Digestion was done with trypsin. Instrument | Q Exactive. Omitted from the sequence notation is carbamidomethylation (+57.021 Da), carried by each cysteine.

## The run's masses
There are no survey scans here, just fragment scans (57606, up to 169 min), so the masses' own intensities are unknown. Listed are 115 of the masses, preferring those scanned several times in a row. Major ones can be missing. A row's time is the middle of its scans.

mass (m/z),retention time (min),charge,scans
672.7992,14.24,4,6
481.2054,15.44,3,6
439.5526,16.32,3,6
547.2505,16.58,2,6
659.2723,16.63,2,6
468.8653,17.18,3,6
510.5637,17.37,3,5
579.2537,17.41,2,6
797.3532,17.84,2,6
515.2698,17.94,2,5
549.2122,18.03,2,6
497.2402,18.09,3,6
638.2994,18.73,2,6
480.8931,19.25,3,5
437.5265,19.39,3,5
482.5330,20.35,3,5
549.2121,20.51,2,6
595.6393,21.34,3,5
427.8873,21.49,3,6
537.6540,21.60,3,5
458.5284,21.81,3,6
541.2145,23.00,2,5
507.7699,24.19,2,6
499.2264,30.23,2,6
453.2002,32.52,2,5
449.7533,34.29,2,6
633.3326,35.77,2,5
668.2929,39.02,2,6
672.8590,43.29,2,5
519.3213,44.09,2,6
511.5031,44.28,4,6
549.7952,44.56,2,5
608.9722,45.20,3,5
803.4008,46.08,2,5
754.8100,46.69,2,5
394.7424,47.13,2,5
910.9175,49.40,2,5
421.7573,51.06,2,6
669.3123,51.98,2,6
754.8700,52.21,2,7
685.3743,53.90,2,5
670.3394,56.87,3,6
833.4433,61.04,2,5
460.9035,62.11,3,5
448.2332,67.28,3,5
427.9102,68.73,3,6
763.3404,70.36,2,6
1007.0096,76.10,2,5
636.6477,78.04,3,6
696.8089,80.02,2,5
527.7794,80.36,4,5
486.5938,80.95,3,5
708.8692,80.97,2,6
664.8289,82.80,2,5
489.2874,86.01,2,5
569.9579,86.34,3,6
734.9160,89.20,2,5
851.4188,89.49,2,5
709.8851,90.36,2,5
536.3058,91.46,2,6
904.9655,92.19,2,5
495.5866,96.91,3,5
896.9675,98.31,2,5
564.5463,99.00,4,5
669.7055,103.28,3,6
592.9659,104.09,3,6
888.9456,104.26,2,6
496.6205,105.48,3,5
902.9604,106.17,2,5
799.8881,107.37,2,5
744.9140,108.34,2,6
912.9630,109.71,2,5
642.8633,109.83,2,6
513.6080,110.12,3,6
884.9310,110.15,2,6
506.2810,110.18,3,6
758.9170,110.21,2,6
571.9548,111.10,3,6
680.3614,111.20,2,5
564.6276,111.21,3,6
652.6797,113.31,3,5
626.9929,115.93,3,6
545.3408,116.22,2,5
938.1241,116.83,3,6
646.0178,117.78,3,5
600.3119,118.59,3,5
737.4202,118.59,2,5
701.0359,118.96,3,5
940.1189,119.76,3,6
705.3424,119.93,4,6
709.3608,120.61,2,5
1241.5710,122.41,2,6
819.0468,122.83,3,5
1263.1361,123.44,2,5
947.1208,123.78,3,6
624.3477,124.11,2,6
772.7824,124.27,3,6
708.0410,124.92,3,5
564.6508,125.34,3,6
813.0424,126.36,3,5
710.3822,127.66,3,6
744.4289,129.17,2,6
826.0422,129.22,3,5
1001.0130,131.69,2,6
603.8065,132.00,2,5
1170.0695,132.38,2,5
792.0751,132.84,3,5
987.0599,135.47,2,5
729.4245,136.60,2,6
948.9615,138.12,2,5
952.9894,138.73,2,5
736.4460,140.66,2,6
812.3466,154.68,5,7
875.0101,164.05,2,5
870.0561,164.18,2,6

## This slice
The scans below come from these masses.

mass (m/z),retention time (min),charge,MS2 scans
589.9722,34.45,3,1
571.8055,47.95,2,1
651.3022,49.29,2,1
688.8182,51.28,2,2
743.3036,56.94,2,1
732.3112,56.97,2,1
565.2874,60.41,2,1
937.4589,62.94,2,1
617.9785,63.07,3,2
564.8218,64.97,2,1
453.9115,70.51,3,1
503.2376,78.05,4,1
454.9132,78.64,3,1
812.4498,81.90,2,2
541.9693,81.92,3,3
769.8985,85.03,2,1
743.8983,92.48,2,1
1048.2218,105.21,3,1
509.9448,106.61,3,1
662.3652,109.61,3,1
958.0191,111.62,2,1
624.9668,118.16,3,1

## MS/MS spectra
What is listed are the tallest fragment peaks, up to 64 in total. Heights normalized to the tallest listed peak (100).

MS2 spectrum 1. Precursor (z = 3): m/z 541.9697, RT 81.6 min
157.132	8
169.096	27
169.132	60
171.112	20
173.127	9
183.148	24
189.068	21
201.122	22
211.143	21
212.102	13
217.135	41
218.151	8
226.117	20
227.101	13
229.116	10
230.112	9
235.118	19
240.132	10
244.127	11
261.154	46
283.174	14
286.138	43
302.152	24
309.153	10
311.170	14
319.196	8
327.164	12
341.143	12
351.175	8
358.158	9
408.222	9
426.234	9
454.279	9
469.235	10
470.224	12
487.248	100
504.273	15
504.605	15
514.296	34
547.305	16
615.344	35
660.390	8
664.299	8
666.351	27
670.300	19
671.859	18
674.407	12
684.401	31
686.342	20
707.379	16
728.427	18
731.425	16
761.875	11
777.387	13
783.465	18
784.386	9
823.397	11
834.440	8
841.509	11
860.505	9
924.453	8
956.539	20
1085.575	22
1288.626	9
Candidates, best first:
1. LPAGTVEDLLKPENK | 0.99
Annotation: {"y2": 261.154, "y4": 487.248, "y4 2+": 244.127, "y5": 615.344, "y6": 728.427, "y7": 841.509, "y8": 956.539, "y9": 1085.575, "y12 2+": 671.859, "y13 2+": 707.379, "y14 3+": 504.273, "b2": 211.143, "y4-H2O": 469.235, "y4-NH3": 470.224, "a2": 183.148, "AGT-H2O internal": 212.102, "PAG internal": 226.117, "AGT internal": 230.112, "PAGT internal": 327.164, "PEN internal": 341.143, "EDL internal": 358.158, "PAGTV internal": 426.234, "y14 3+ 13C": 504.605}
Probable co-eluting peptide: IMGLDLPHGGHLTHGFYTAK/4 at m/z 542.03, with y2 218.151, b3 302.152, y3 319.196, y6 686.342, y8 924.453

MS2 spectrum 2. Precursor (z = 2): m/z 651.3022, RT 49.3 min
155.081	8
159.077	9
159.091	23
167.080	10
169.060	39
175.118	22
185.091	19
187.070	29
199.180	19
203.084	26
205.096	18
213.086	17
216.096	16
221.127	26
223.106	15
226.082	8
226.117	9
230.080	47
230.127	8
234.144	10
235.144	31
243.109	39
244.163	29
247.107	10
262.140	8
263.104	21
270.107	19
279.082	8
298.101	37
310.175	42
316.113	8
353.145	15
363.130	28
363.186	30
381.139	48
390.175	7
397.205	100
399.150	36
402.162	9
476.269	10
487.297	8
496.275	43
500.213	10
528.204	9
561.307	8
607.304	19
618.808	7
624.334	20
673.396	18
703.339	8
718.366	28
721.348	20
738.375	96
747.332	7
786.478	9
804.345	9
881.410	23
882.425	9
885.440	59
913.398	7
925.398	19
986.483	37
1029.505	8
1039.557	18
Candidates, best first:
1. EGETFNQVSYK | 0.99
Annotation: {"y2": 310.175, "y3": 397.205, "y4": 496.275, "y5": 624.334, "y6": 738.375, "y7": 885.440, "y8": 986.483, "b2": 187.070, "b3": 316.113, "y5-NH3": 607.304, "y6-NH3": 721.348, "b2-H2O": 169.060, "b3-H2O": 298.101, "b4-H2O": 399.150, "a2": 159.077, "NQ internal": 243.109, "FNQ internal": 390.175}

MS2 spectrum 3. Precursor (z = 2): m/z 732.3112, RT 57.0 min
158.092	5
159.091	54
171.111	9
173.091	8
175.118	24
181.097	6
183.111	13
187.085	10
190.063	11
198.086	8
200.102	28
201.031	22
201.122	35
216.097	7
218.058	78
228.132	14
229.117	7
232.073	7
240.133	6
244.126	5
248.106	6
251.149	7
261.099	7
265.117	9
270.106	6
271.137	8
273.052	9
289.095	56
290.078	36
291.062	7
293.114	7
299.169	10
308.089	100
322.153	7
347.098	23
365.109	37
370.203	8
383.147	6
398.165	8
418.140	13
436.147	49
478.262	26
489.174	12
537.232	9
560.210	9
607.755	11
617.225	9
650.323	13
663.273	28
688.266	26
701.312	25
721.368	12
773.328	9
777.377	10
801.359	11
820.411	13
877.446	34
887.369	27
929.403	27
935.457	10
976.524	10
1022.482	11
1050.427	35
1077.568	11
Candidates, best first:
1. AQACEGAIAGVAGCE | 0.90
Annotation: {"y2": 308.089, "y3": 365.109, "y4": 436.147, "y7": 663.273, "b2": 200.102, "b3": 271.137, "b5": 560.210, "b6": 617.225, "b7": 688.266, "b8": 801.359, "b10": 929.403, "y2-H2O": 290.078, "y3-H2O": 347.098, "y4-H2O": 418.140, "AGV internal": 228.132, "AGC internal": 289.095, "AGVA internal": 299.169, "QACE internal": 489.174}

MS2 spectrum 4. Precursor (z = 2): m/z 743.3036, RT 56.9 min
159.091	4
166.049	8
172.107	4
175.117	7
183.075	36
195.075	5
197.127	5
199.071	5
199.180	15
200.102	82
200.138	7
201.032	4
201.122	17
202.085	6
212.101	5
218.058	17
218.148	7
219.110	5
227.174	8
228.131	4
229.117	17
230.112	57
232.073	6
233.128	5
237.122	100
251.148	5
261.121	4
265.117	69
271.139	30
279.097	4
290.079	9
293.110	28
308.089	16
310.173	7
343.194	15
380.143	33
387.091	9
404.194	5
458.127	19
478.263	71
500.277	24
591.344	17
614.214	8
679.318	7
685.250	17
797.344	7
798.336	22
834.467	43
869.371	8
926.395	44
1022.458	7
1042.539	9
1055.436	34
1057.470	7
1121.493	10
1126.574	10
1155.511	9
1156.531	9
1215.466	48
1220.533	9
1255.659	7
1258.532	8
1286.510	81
Relative to scan 3, this peptide measures about 21.98 Da heavier. Recurring here: that scan's b2 and b3. Moved by the same mass: scan 3's y3 to 387.091, y4 to 458.127, y7 to 685.250.
Candidates, best first:
1. AQACEGAIAGVAGCE + a sodium ion in place of a proton (+21.982 Da) (site open) | 0.90
Annotation: {"y3": 387.091, "y4": 458.127, "y6": 614.214, "y7": 685.250, "y8": 798.336, "y9": 869.371, "y10": 926.395, "y11": 1055.436, "y12": 1215.466, "y13": 1286.510, "b2": 200.102, "b3": 271.139, "b13": 1156.531, "b2-NH3": 183.075, "a2": 172.107, "AGV internal": 228.131}

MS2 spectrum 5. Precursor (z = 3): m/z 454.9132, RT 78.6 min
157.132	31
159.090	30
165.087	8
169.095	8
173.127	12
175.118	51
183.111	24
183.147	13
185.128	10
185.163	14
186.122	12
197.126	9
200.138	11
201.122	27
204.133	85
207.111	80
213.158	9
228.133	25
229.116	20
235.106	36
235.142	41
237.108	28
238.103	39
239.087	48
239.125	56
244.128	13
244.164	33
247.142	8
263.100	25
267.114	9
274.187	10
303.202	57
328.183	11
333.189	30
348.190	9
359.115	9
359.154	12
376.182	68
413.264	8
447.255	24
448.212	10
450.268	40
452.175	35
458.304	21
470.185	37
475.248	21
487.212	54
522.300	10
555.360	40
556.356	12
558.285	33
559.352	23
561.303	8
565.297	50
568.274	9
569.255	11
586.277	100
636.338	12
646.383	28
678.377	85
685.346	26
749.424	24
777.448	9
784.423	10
Candidates, best first:
1. KDDQVVLDFVGK | 0.99
Annotation: {"y2": 204.133, "y3": 303.202, "y4": 450.268, "y5": 565.297, "y6": 678.377, "y7": 777.448, "b2": 244.128, "b3": 359.154, "b4": 487.212, "b5": 586.277, "b6": 685.346, "y2-H2O": 186.122, "b4-NH3": 470.185, "b4-H2O 2+": 235.106, "b5-H2O": 568.274, "b5-NH3": 569.255, "a5": 558.285, "VLD internal": 328.183, "DDQ internal": 359.115, "LDF internal": 376.182, "VLDF internal": 475.248}

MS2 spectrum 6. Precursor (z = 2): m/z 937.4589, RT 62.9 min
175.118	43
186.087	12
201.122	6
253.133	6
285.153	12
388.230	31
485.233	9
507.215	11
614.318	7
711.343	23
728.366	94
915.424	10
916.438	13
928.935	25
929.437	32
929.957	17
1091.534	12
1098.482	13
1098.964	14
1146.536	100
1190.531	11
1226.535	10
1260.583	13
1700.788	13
Candidates, best first:
1. ANVAELAAAPTDNPEVNR + a sodium ion in place of a proton (+21.982 Da) (site open) | 0.40
Annotation: {"y1": 175.118, "y3": 388.230, "y5": 614.318, "y6": 728.366, "b2": 186.087, "b3": 285.153, "b5": 507.215, "b12": 1146.536, "b13": 1260.583, "y6-NH3": 711.343, "p-NH3 2+": 928.935, "p-NH3 2+ 13C": 929.437}

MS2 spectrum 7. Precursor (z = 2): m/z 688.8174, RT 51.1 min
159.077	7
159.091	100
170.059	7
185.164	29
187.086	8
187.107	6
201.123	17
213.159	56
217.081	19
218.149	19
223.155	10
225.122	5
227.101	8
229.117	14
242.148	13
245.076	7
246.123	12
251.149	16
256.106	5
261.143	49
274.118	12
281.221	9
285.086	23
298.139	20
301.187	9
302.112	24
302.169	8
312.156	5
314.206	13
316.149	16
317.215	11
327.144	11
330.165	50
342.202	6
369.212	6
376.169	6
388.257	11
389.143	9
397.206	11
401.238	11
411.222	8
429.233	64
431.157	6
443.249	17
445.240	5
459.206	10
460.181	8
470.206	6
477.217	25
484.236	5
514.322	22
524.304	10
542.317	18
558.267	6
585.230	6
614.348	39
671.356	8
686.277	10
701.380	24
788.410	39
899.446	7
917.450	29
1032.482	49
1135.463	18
Candidates, best first:
1. ASWDESSPEAVAK | 0.99
Annotation: {"y2": 218.149, "y3": 317.215, "y4": 388.257, "y6": 614.348, "y7": 701.380, "y8": 788.410, "y9": 917.450, "y10": 1032.482, "b2": 159.077, "b4": 460.181, "y2-NH3": 201.123, "y9-H2O": 899.446, "b3-H2O": 327.144, "AVA internal": 242.148, "PEA internal": 298.139, "SWD internal": 389.143, "PEAV internal": 397.206, "WDE internal": 431.157, "imm(W)": 159.091}

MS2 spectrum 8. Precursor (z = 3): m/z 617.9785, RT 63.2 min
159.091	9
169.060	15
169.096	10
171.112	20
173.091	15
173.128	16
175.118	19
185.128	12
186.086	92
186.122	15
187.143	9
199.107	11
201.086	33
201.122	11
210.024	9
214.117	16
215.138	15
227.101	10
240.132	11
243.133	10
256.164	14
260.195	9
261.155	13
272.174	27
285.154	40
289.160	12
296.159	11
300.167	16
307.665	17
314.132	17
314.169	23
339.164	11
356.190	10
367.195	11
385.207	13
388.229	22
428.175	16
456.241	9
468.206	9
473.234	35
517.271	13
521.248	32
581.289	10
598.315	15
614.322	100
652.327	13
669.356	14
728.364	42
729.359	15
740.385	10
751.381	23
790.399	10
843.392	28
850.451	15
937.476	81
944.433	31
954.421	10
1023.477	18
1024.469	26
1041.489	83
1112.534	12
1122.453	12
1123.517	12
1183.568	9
Candidates, best first:
1. ANVAELAAAPTDNPEVNR | 0.99
Annotation: {"y1": 175.118, "y2": 289.160, "y3": 388.229, "y4": 517.271, "y5": 614.322, "y5 2+": 307.665, "y6": 728.364, "y7": 843.392, "y8": 944.433, "y9": 1041.489, "y9 2+": 521.248, "y10": 1112.534, "y11": 1183.568, "b2": 186.086, "b3": 285.154, "b4": 356.190, "b6": 598.315, "b7": 669.356, "b8": 740.385, "y9-H2O": 1023.477, "y9-NH3": 1024.469, "b2-NH3": 169.060, "b4-NH3": 339.164, "b5-NH3": 468.206, "b6-NH3": 581.289, "b7-NH3": 652.327, "AP internal": 169.096, "VA internal": 171.112, "AE-CO internal": 173.091, "LA internal": 185.128, "NV-CO internal": 186.122, "PT internal": 199.107, "AE internal": 201.086, "NV internal": 214.117, "EL-CO internal": 215.138, "PE internal": 227.101, "AAP internal": 240.132, "EL internal": 243.133, "LAA internal": 256.164, "AEL-H2O internal": 296.159, "PTD internal": 314.132, "AEL internal": 314.169, "AELA internal": 385.207, "PTDN internal": 428.175}

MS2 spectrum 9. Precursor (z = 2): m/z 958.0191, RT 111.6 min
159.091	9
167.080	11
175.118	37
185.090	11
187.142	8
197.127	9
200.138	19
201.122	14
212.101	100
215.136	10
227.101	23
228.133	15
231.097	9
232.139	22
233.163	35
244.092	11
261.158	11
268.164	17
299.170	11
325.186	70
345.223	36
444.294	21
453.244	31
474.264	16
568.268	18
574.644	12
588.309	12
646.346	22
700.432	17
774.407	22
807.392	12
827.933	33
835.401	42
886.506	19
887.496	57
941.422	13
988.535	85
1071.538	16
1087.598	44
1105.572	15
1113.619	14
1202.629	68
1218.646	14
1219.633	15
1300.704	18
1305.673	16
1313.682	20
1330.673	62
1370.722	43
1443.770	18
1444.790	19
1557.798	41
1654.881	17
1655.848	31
Candidates, best first:
1. FLPNLQDVTLQSDVLGR | 0.99
Annotation: {"y1": 175.118, "y2": 232.139, "y3": 345.223, "y4": 444.294, "y6": 646.346, "y7": 774.407, "y8": 887.496, "y9": 988.535, "y10": 1087.598, "y11": 1202.629, "y12": 1330.673, "y13": 1443.770, "y14": 1557.798, "y15": 1654.881, "y15 2+": 827.933, "b2": 261.158, "y12-NH3": 1313.682, "a2": 233.163, "TL-CO internal": 187.142, "TL-H2O internal": 197.127, "NL-CO internal": 200.138, "VT internal": 201.122, "PN internal": 212.101, "TL internal": 215.136, "NL internal": 228.133, "QD internal": 244.092, "LPN internal": 325.186, "PNLQ internal": 453.244, "PNLQD internal": 568.268}

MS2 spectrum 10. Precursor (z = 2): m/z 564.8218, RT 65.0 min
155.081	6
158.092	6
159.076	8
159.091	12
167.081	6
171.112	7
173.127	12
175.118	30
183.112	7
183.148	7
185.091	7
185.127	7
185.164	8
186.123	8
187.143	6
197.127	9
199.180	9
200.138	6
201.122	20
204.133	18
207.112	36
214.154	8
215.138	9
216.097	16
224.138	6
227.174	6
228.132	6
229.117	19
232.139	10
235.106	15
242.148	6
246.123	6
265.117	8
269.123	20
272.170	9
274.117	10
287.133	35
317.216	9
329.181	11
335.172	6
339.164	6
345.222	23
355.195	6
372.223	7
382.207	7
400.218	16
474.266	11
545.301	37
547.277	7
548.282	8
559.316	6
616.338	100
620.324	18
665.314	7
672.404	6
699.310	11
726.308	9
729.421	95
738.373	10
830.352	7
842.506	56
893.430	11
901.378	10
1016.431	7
Candidates, best first:
1. ASQLLAAEGIR | 0.99
Annotation: {"y1": 175.118, "y3": 345.222, "y4": 474.266, "y5": 545.301, "y6": 616.338, "y7": 729.421, "y8": 842.506, "b2": 159.076, "b3": 287.133, "b4": 400.218, "y1-NH3": 158.092, "b3-H2O": 269.123, "b4-H2O": 382.207, "a4": 372.223, "GI internal": 171.112, "LA internal": 185.127, "LL-CO internal": 199.180, "QL-CO internal": 214.154, "SQ internal": 216.097, "LL internal": 227.174, "QL internal": 242.148, "SQL internal": 329.181}

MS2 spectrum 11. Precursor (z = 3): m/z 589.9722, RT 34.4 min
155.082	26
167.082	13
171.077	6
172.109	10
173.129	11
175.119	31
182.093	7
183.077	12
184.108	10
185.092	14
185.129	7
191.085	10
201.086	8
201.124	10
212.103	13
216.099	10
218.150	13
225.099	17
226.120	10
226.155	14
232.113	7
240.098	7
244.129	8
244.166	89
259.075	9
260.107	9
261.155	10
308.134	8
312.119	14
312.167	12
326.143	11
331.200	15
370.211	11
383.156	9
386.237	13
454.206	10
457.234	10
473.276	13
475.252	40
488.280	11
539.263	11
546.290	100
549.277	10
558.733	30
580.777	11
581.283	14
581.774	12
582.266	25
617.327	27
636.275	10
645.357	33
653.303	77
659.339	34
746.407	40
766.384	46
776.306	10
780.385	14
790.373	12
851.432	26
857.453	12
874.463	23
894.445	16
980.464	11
Candidates, best first:
1. STHQQALQQTVASGSPK | 0.99
Annotation: {"y2": 244.166, "y3": 331.200, "y5": 475.252, "y6": 546.290, "y7": 645.357, "y8": 746.407, "y9": 874.463, "b3": 326.143, "b4": 454.206, "b5": 582.266, "b6": 653.303, "b7": 766.384, "b8": 894.445, "y2-H2O": 226.155, "y4-H2O": 370.211, "b2-H2O": 171.077, "b3-H2O": 308.134, "b6-NH3": 636.275, "SP-H2O internal": 167.082, "TV-CO internal": 173.129, "SP internal": 185.092, "AL internal": 185.129, "TV internal": 201.124, "ASG internal": 216.099}

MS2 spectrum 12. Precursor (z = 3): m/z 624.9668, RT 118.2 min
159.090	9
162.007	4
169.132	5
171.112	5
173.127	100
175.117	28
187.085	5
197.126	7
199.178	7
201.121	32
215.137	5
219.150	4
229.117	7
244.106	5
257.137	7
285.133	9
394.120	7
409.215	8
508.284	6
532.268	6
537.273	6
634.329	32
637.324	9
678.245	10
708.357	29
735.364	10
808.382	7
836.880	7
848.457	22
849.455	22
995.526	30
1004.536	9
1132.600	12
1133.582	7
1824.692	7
Candidates, best first:
1. SLDDYFHFITPQFSR | 0.99
Annotation: {"y1": 175.117, "y3": 409.215, "y4": 537.273, "y5": 634.329, "y6": 735.364, "y7": 848.457, "y8": 995.526, "y9": 1132.600, "y13 2+": 836.880, "b2": 201.121, "a2": 173.127, "IT-H2O internal": 197.126, "IT internal": 215.137, "LD internal": 229.117, "FH-CO internal": 257.137, "FH internal": 285.133, "DDY internal": 394.120, "y7 13C": 849.455}

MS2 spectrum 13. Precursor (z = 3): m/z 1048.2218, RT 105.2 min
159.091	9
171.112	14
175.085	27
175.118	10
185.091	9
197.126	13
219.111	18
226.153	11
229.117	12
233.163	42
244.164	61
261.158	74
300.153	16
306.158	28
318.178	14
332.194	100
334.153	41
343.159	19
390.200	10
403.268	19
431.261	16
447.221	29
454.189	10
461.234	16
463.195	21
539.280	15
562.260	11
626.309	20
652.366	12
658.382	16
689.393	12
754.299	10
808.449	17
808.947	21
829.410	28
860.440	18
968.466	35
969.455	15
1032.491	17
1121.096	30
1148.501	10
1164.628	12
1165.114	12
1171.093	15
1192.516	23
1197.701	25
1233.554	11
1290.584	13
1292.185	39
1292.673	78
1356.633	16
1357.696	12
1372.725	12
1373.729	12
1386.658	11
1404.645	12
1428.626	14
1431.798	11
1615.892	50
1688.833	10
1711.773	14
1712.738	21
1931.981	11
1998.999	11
Candidates, best first:
1. IFAVEPSASPVISGGDPSPHPIQGIGAGFIPK | 0.90
Annotation: {"y2": 244.164, "y7": 689.393, "y12": 1197.701, "y14": 1431.798, "y16": 1615.892, "y16 2+": 808.449, "y20": 1931.981, "y23 2+": 1121.096, "y24 2+": 1164.628, "y27 2+": 1292.185, "b2": 261.158, "b3": 332.194, "b4": 431.261, "b24 2+": 1171.093, "y2-H2O": 226.153, "a2": 233.163, "a4": 403.268, "AVE internal": 300.153, "FAV internal": 318.178, "PSAS internal": 343.159, "FAVE internal": 447.221, "PSASPV internal": 539.280, "y16 2+ 13C": 808.947}

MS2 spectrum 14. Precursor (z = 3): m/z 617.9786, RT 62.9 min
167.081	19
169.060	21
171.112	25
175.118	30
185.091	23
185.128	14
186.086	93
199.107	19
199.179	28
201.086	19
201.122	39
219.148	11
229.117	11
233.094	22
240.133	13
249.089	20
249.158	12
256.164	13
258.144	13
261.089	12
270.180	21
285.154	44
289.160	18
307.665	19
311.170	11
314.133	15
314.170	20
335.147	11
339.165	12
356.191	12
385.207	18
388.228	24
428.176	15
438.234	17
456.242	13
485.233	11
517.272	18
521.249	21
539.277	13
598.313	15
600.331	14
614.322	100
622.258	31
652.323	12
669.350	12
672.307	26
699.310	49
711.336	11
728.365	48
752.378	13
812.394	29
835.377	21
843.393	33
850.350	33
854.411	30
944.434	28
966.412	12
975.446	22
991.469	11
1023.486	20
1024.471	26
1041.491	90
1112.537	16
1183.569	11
Same precursor as scan 8 and at about the same time. Shared peaks include scan 8's y5 2+, y6, y7, y8, y9, y9 2+, y10 and y11.
Candidates, best first:
1. ANVAELAAAPTDNPEVNR | 0.99
Annotation: {"y1": 175.118, "y2": 289.160, "y3": 388.228, "y4": 517.272, "y5": 614.322, "y5 2+": 307.665, "y6": 728.365, "y7": 843.393, "y8": 944.434, "y9": 1041.491, "y9 2+": 521.249, "y10": 1112.537, "y11": 1183.569, "b2": 186.086, "b3": 285.154, "b4": 356.191, "b5": 485.233, "b6": 598.313, "b7": 669.350, "y6-NH3": 711.336, "y9-H2O": 1023.486, "y9-NH3": 1024.471, "b2-NH3": 169.060, "b4-NH3": 339.165, "b7-NH3": 652.323, "VA internal": 171.112, "LA internal": 185.128, "PT internal": 199.107, "AE internal": 201.086, "EV-CO internal": 201.122, "EV internal": 229.117, "AAP internal": 240.133, "LAA internal": 256.164, "AAAP internal": 311.170, "PTD internal": 314.133, "AEL internal": 314.170, "AELA internal": 385.207, "PTDN internal": 428.176}

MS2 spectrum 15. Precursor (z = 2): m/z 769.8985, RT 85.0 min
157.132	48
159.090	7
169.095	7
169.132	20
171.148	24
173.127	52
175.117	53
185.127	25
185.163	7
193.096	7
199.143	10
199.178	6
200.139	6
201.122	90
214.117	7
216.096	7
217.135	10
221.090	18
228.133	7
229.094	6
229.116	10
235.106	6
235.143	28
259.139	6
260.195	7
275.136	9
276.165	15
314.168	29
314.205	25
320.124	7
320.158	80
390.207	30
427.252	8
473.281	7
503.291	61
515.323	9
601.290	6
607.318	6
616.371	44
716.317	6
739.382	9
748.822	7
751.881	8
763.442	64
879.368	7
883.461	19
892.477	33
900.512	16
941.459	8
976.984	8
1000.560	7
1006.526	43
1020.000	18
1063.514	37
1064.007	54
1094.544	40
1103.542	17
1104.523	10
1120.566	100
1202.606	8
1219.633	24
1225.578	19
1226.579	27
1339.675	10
Candidates, best first:
1. VGYVNNEFILNTR | 0.99
Annotation: {"y1": 175.117, "y2": 276.165, "y3": 390.207, "y4": 503.291, "y5": 616.371, "y6": 763.442, "y7": 892.477, "y8": 1006.526, "y9": 1120.566, "y10": 1219.633, "b3": 320.158, "y2-NH3": 259.139, "y9-NH3": 1103.542, "y10-NH3": 1202.606, "GY-CO internal": 193.096, "LN-CO internal": 200.139, "VN internal": 214.117, "NT internal": 216.096, "GY internal": 221.090, "LN internal": 228.133, "NN internal": 229.094}

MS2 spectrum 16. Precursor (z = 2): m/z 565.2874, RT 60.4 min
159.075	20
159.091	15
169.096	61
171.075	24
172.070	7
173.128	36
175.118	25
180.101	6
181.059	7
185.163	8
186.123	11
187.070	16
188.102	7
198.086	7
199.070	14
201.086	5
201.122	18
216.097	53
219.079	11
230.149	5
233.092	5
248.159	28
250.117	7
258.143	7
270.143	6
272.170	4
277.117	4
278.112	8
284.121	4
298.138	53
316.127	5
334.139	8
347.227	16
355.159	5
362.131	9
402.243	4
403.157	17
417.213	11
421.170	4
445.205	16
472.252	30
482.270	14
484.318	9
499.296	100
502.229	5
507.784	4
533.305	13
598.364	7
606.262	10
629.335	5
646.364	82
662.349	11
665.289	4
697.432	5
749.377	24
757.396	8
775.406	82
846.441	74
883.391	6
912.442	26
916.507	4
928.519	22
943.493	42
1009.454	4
Candidates, best first:
1. GEPAEFPLNR | 0.99
Annotation: {"y1": 175.118, "y3": 402.243, "y4": 499.296, "y5": 646.364, "y6": 775.406, "y7": 846.441, "y8": 943.493, "y8 2+": 472.252, "b2": 187.070, "b3": 284.121, "b4": 355.159, "y4-NH3": 482.270, "y5-NH3": 629.335, "y6-H2O": 757.396, "a2": 159.075, "PA internal": 169.096, "AE internal": 201.086, "EF internal": 277.117, "EPA internal": 298.138, "PAEF internal": 445.205}

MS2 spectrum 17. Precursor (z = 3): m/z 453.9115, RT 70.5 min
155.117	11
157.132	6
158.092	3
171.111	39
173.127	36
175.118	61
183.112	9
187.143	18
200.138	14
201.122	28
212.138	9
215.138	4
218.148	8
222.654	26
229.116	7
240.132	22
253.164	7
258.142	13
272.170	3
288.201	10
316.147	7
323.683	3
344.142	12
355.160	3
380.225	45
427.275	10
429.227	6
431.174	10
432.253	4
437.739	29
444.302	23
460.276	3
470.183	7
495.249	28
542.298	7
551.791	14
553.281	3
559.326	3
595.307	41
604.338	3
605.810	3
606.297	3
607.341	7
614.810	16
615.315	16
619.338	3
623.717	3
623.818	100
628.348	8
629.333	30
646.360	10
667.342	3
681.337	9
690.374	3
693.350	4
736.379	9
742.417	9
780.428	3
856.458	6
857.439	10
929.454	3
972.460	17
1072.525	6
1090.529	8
Candidates, best first:
1. ISGDLDLSALEAR | 0.90
Annotation: {"y1": 175.118, "y5": 559.326, "y6": 646.360, "y6 2+": 323.683, "y7 2+": 380.225, "y8 2+": 437.739, "y10 2+": 551.791, "y12 2+": 623.818, "b2": 201.122, "b3": 258.142, "y1-NH3": 158.092, "y5-NH3": 542.298, "y6-H2O": 628.348, "y6-NH3": 629.333, "y7-NH3": 742.417, "y8-H2O": 856.458, "y8-NH3": 857.439, "y8-NH3 2+": 429.227, "y12-H2O 2+": 614.810, "y12-NH3 2+": 615.315, "b2-H2O": 183.112, "b3-H2O": 240.132, "b4-H2O": 355.160, "a2": 173.127}

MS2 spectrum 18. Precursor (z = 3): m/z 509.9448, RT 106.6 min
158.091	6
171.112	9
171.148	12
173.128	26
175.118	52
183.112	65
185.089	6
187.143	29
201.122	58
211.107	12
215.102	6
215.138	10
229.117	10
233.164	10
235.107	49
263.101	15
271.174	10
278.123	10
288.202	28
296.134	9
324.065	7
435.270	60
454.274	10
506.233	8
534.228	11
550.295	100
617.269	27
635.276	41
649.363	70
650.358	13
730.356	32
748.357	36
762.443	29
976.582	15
Candidates, best first:
1. EVEGHTLLVDFLR | 0.99
Annotation: {"y1": 175.118, "y2": 288.202, "y3": 435.270, "y4": 550.295, "y5": 649.363, "y6": 762.443, "y8": 976.582, "y11 2+": 650.358, "b2": 229.117, "y1-NH3": 158.091, "y2-NH3": 271.174, "b2-H2O": 211.107, "b5-H2O": 534.228, "b6-H2O": 635.276, "b7-H2O": 748.357, "a2": 201.122, "TL-CO internal": 187.143, "VD internal": 215.102, "TL internal": 215.138, "DF-CO internal": 235.107, "DF internal": 263.101, "GHT-H2O internal": 278.123, "GHT internal": 296.134}

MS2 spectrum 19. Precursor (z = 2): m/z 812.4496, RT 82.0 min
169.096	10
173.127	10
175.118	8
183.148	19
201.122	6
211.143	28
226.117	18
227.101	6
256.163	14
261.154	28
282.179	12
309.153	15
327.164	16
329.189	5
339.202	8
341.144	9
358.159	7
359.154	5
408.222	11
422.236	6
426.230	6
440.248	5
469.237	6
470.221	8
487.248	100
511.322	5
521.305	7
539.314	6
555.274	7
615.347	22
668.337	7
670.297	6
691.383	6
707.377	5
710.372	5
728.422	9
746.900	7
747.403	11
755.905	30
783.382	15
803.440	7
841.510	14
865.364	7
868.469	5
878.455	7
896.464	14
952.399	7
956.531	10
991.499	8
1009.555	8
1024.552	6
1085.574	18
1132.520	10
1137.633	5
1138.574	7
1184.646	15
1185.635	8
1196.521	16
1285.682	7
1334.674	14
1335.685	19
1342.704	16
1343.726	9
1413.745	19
The same neutral mass as scan 1, in a different charge state and at about the same time. The peaks in common include that scan's y2, y4, y5, y6, y7, y8, y9 and y13 2+.
Candidates, best first:
1. LPAGTVEDLLKPENK | 0.99
Annotation: {"y2": 261.154, "y4": 487.248, "y5": 615.347, "y6": 728.422, "y7": 841.510, "y8": 956.531, "y9": 1085.574, "y10": 1184.646, "y11": 1285.682, "y12": 1342.704, "y13": 1413.745, "y13 2+": 707.377, "y14 2+": 755.905, "b2": 211.143, "b3": 282.179, "b4": 339.202, "b5": 440.248, "b6": 539.314, "b8": 783.382, "b9": 896.464, "b10": 1009.555, "b11": 1137.633, "y4-H2O": 469.237, "y4-NH3": 470.221, "y14-H2O 2+": 746.900, "b5-H2O": 422.236, "b6-H2O": 521.305, "b9-H2O": 878.455, "a2": 183.148, "a6": 511.322, "a9": 868.469, "p-H2O 2+": 803.440, "PA internal": 169.096, "TV-CO internal": 173.127, "TV internal": 201.122, "PAG internal": 226.117, "PE internal": 227.101, "PAGT internal": 327.164, "PEN internal": 341.144, "EDL internal": 358.159, "PAGTV internal": 426.230, "PAGTVE internal": 555.274, "y14-H2O 2+ 13C": 747.403}

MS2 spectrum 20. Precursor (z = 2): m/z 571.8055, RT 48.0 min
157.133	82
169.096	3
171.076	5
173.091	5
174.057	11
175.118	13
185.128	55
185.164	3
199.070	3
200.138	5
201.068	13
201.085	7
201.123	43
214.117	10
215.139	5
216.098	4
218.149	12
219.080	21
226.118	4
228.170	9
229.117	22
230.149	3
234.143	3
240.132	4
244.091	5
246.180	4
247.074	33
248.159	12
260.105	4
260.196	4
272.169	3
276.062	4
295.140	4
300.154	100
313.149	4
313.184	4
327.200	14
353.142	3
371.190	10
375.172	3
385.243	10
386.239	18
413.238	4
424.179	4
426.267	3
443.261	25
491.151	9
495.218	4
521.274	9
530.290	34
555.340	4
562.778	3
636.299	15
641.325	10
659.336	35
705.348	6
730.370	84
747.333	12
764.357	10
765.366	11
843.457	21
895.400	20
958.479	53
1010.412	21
Candidates, best first:
1. ALDIAESGPAAK | 0.99
Annotation: {"y2": 218.149, "y4": 386.239, "y5": 443.261, "y6": 530.290, "y7": 659.336, "y8": 730.370, "y9": 843.457, "y10": 958.479, "b2": 185.128, "b3": 300.154, "b4": 413.238, "y2-H2O": 200.138, "y2-NH3": 201.123, "y7-H2O": 641.325, "a2": 157.133, "a4": 385.243, "PA internal": 169.096, "AE-CO internal": 173.091, "AE internal": 201.085, "GPA internal": 226.118, "LD internal": 229.117, "PAA internal": 240.132, "SGPA internal": 313.149}

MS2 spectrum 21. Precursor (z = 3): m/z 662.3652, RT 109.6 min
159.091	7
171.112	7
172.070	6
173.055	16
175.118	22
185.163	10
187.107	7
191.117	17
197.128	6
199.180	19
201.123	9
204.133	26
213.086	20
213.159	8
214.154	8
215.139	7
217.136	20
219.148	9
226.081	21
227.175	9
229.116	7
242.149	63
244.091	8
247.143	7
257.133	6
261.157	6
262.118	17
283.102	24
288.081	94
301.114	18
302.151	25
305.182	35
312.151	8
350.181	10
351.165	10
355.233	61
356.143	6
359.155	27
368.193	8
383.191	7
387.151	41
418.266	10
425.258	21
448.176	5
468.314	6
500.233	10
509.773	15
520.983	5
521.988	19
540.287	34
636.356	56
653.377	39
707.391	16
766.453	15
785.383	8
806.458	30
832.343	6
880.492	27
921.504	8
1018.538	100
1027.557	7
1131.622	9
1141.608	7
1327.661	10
Candidates, best first:
1. DGDVIIQLLPDVAPGHVAR | 0.99
Annotation: {"y1": 175.118, "y6": 636.356, "y7": 707.391, "y8": 806.458, "y10": 1018.538, "y10 2+": 509.773, "y11": 1131.622, "b2": 173.055, "b3": 288.081, "b4": 387.151, "b5": 500.233, "a4": 359.155, "IIQ internal": 355.233, "PDVA internal": 383.191, "IIQL internal": 468.314}

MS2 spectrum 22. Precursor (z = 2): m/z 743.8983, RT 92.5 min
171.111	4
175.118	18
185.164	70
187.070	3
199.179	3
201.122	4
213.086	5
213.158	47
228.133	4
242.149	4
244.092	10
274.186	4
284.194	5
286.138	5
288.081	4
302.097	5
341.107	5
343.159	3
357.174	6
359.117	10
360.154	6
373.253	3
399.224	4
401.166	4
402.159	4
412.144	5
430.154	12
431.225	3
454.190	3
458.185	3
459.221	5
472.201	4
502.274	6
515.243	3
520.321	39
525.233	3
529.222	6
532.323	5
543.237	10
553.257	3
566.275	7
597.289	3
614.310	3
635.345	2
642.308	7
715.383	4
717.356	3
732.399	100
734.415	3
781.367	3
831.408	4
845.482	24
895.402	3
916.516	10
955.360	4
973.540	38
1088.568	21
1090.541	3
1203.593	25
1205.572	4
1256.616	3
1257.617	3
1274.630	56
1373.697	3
Candidates, best first:
1. IVADDGAIPDFVVR | 0.99
Annotation: {"y1": 175.118, "y2": 274.186, "y3": 373.253, "y4": 520.321, "y5": 635.345, "y6": 732.399, "y7": 845.482, "y8": 916.516, "y9": 973.540, "y10": 1088.568, "y11": 1203.593, "y12": 1274.630, "y13": 1373.697, "b2": 213.158, "b3": 284.194, "b4": 399.224, "b7": 642.308, "y12-H2O": 1256.616, "b6-H2O": 553.257, "a2": 185.164, "a7": 614.310, "VA internal": 171.111, "AD internal": 187.070, "PD internal": 213.086, "GAI internal": 242.149, "DGA internal": 244.092, "VAD internal": 286.138, "DDG internal": 288.081, "ADD internal": 302.097, "DGAI internal": 357.174, "ADDG internal": 359.117, "PDF internal": 360.154, "VADD internal": 401.166, "PDFV internal": 459.221, "y12-H2O 13C": 1257.617}

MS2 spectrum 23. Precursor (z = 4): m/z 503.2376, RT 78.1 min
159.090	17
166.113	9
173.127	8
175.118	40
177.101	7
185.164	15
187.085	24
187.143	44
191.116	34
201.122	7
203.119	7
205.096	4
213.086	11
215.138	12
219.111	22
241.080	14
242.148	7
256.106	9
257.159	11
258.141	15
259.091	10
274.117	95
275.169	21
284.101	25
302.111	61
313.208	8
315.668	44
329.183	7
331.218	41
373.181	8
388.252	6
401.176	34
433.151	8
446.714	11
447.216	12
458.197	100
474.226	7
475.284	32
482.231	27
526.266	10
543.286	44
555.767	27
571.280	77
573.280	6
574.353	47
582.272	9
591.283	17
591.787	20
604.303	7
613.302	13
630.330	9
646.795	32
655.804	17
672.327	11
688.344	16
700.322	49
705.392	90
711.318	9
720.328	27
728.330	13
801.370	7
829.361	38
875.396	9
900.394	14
Candidates, best first:
1. REDGIEEAFAFDSPDRR | 0.99
Annotation: {"y1": 175.118, "y2": 331.218, "y2 2+": 166.113, "y5": 630.330, "y5 2+": 315.668, "y6 2+": 373.181, "y7 2+": 446.714, "y8 2+": 482.231, "y9 2+": 555.767, "y10 2+": 591.283, "y11 2+": 655.804, "y12 2+": 720.328, "b3": 401.176, "b4": 458.197, "b5": 571.280, "b6": 700.322, "b7": 829.361, "b8": 900.394, "y2-H2O": 313.208, "y4-NH3": 526.266, "y5-NH3": 613.302, "y6-NH3": 728.330, "y7-NH3": 875.396, "y11-H2O 2+": 646.795, "y12-H2O 2+": 711.318, "a5": 543.286, "a6": 672.327, "a7": 801.370, "AF-CO internal": 191.116, "PD internal": 213.086, "AF internal": 219.111, "EE-H2O internal": 241.080, "EE internal": 259.091, "y7 2+ 13C": 447.216, "y10 2+ 13C": 591.787}

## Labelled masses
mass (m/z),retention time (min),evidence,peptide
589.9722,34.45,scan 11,STHQQALQQTVASGSPK
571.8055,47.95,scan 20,ALDIAESGPAAK
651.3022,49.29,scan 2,EGETFNQVSYK
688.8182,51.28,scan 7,ASWDESSPEAVAK
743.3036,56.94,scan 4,AQACEGAIAGVAGCE with a sodium ion in place of a proton (+21.982 Da) (unlocalised)
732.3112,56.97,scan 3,AQACEGAIAGVAGCE
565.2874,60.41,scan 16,GEPAEFPLNR
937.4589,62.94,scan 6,"ANVAELAAAPTDNPEVNR plus a sodium ion in place of a proton (+21.982 Da), site not determined (only a guess)"
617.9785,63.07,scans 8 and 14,ANVAELAAAPTDNPEVNR
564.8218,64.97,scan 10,ASQLLAAEGIR
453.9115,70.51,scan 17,ISGDLDLSALEAR
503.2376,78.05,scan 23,REDGIEEAFAFDSPDRR
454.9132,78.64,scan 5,KDDQVVLDFVGK
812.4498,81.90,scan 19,LPAGTVEDLLKPENK
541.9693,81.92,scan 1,LPAGTVEDLLKPENK
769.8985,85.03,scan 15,VGYVNNEFILNTR
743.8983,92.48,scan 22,IVADDGAIPDFVVR
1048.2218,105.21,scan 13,IFAVEPSASPVISGGDPSPHPIQGIGAGFIPK
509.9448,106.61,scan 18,EVEGHTLLVDFLR
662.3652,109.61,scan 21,DGDVIIQLLPDVAPGHVAR
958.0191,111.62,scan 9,FLPNLQDVTLQSDVLGR
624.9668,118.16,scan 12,SLDDYFHFITPQFSR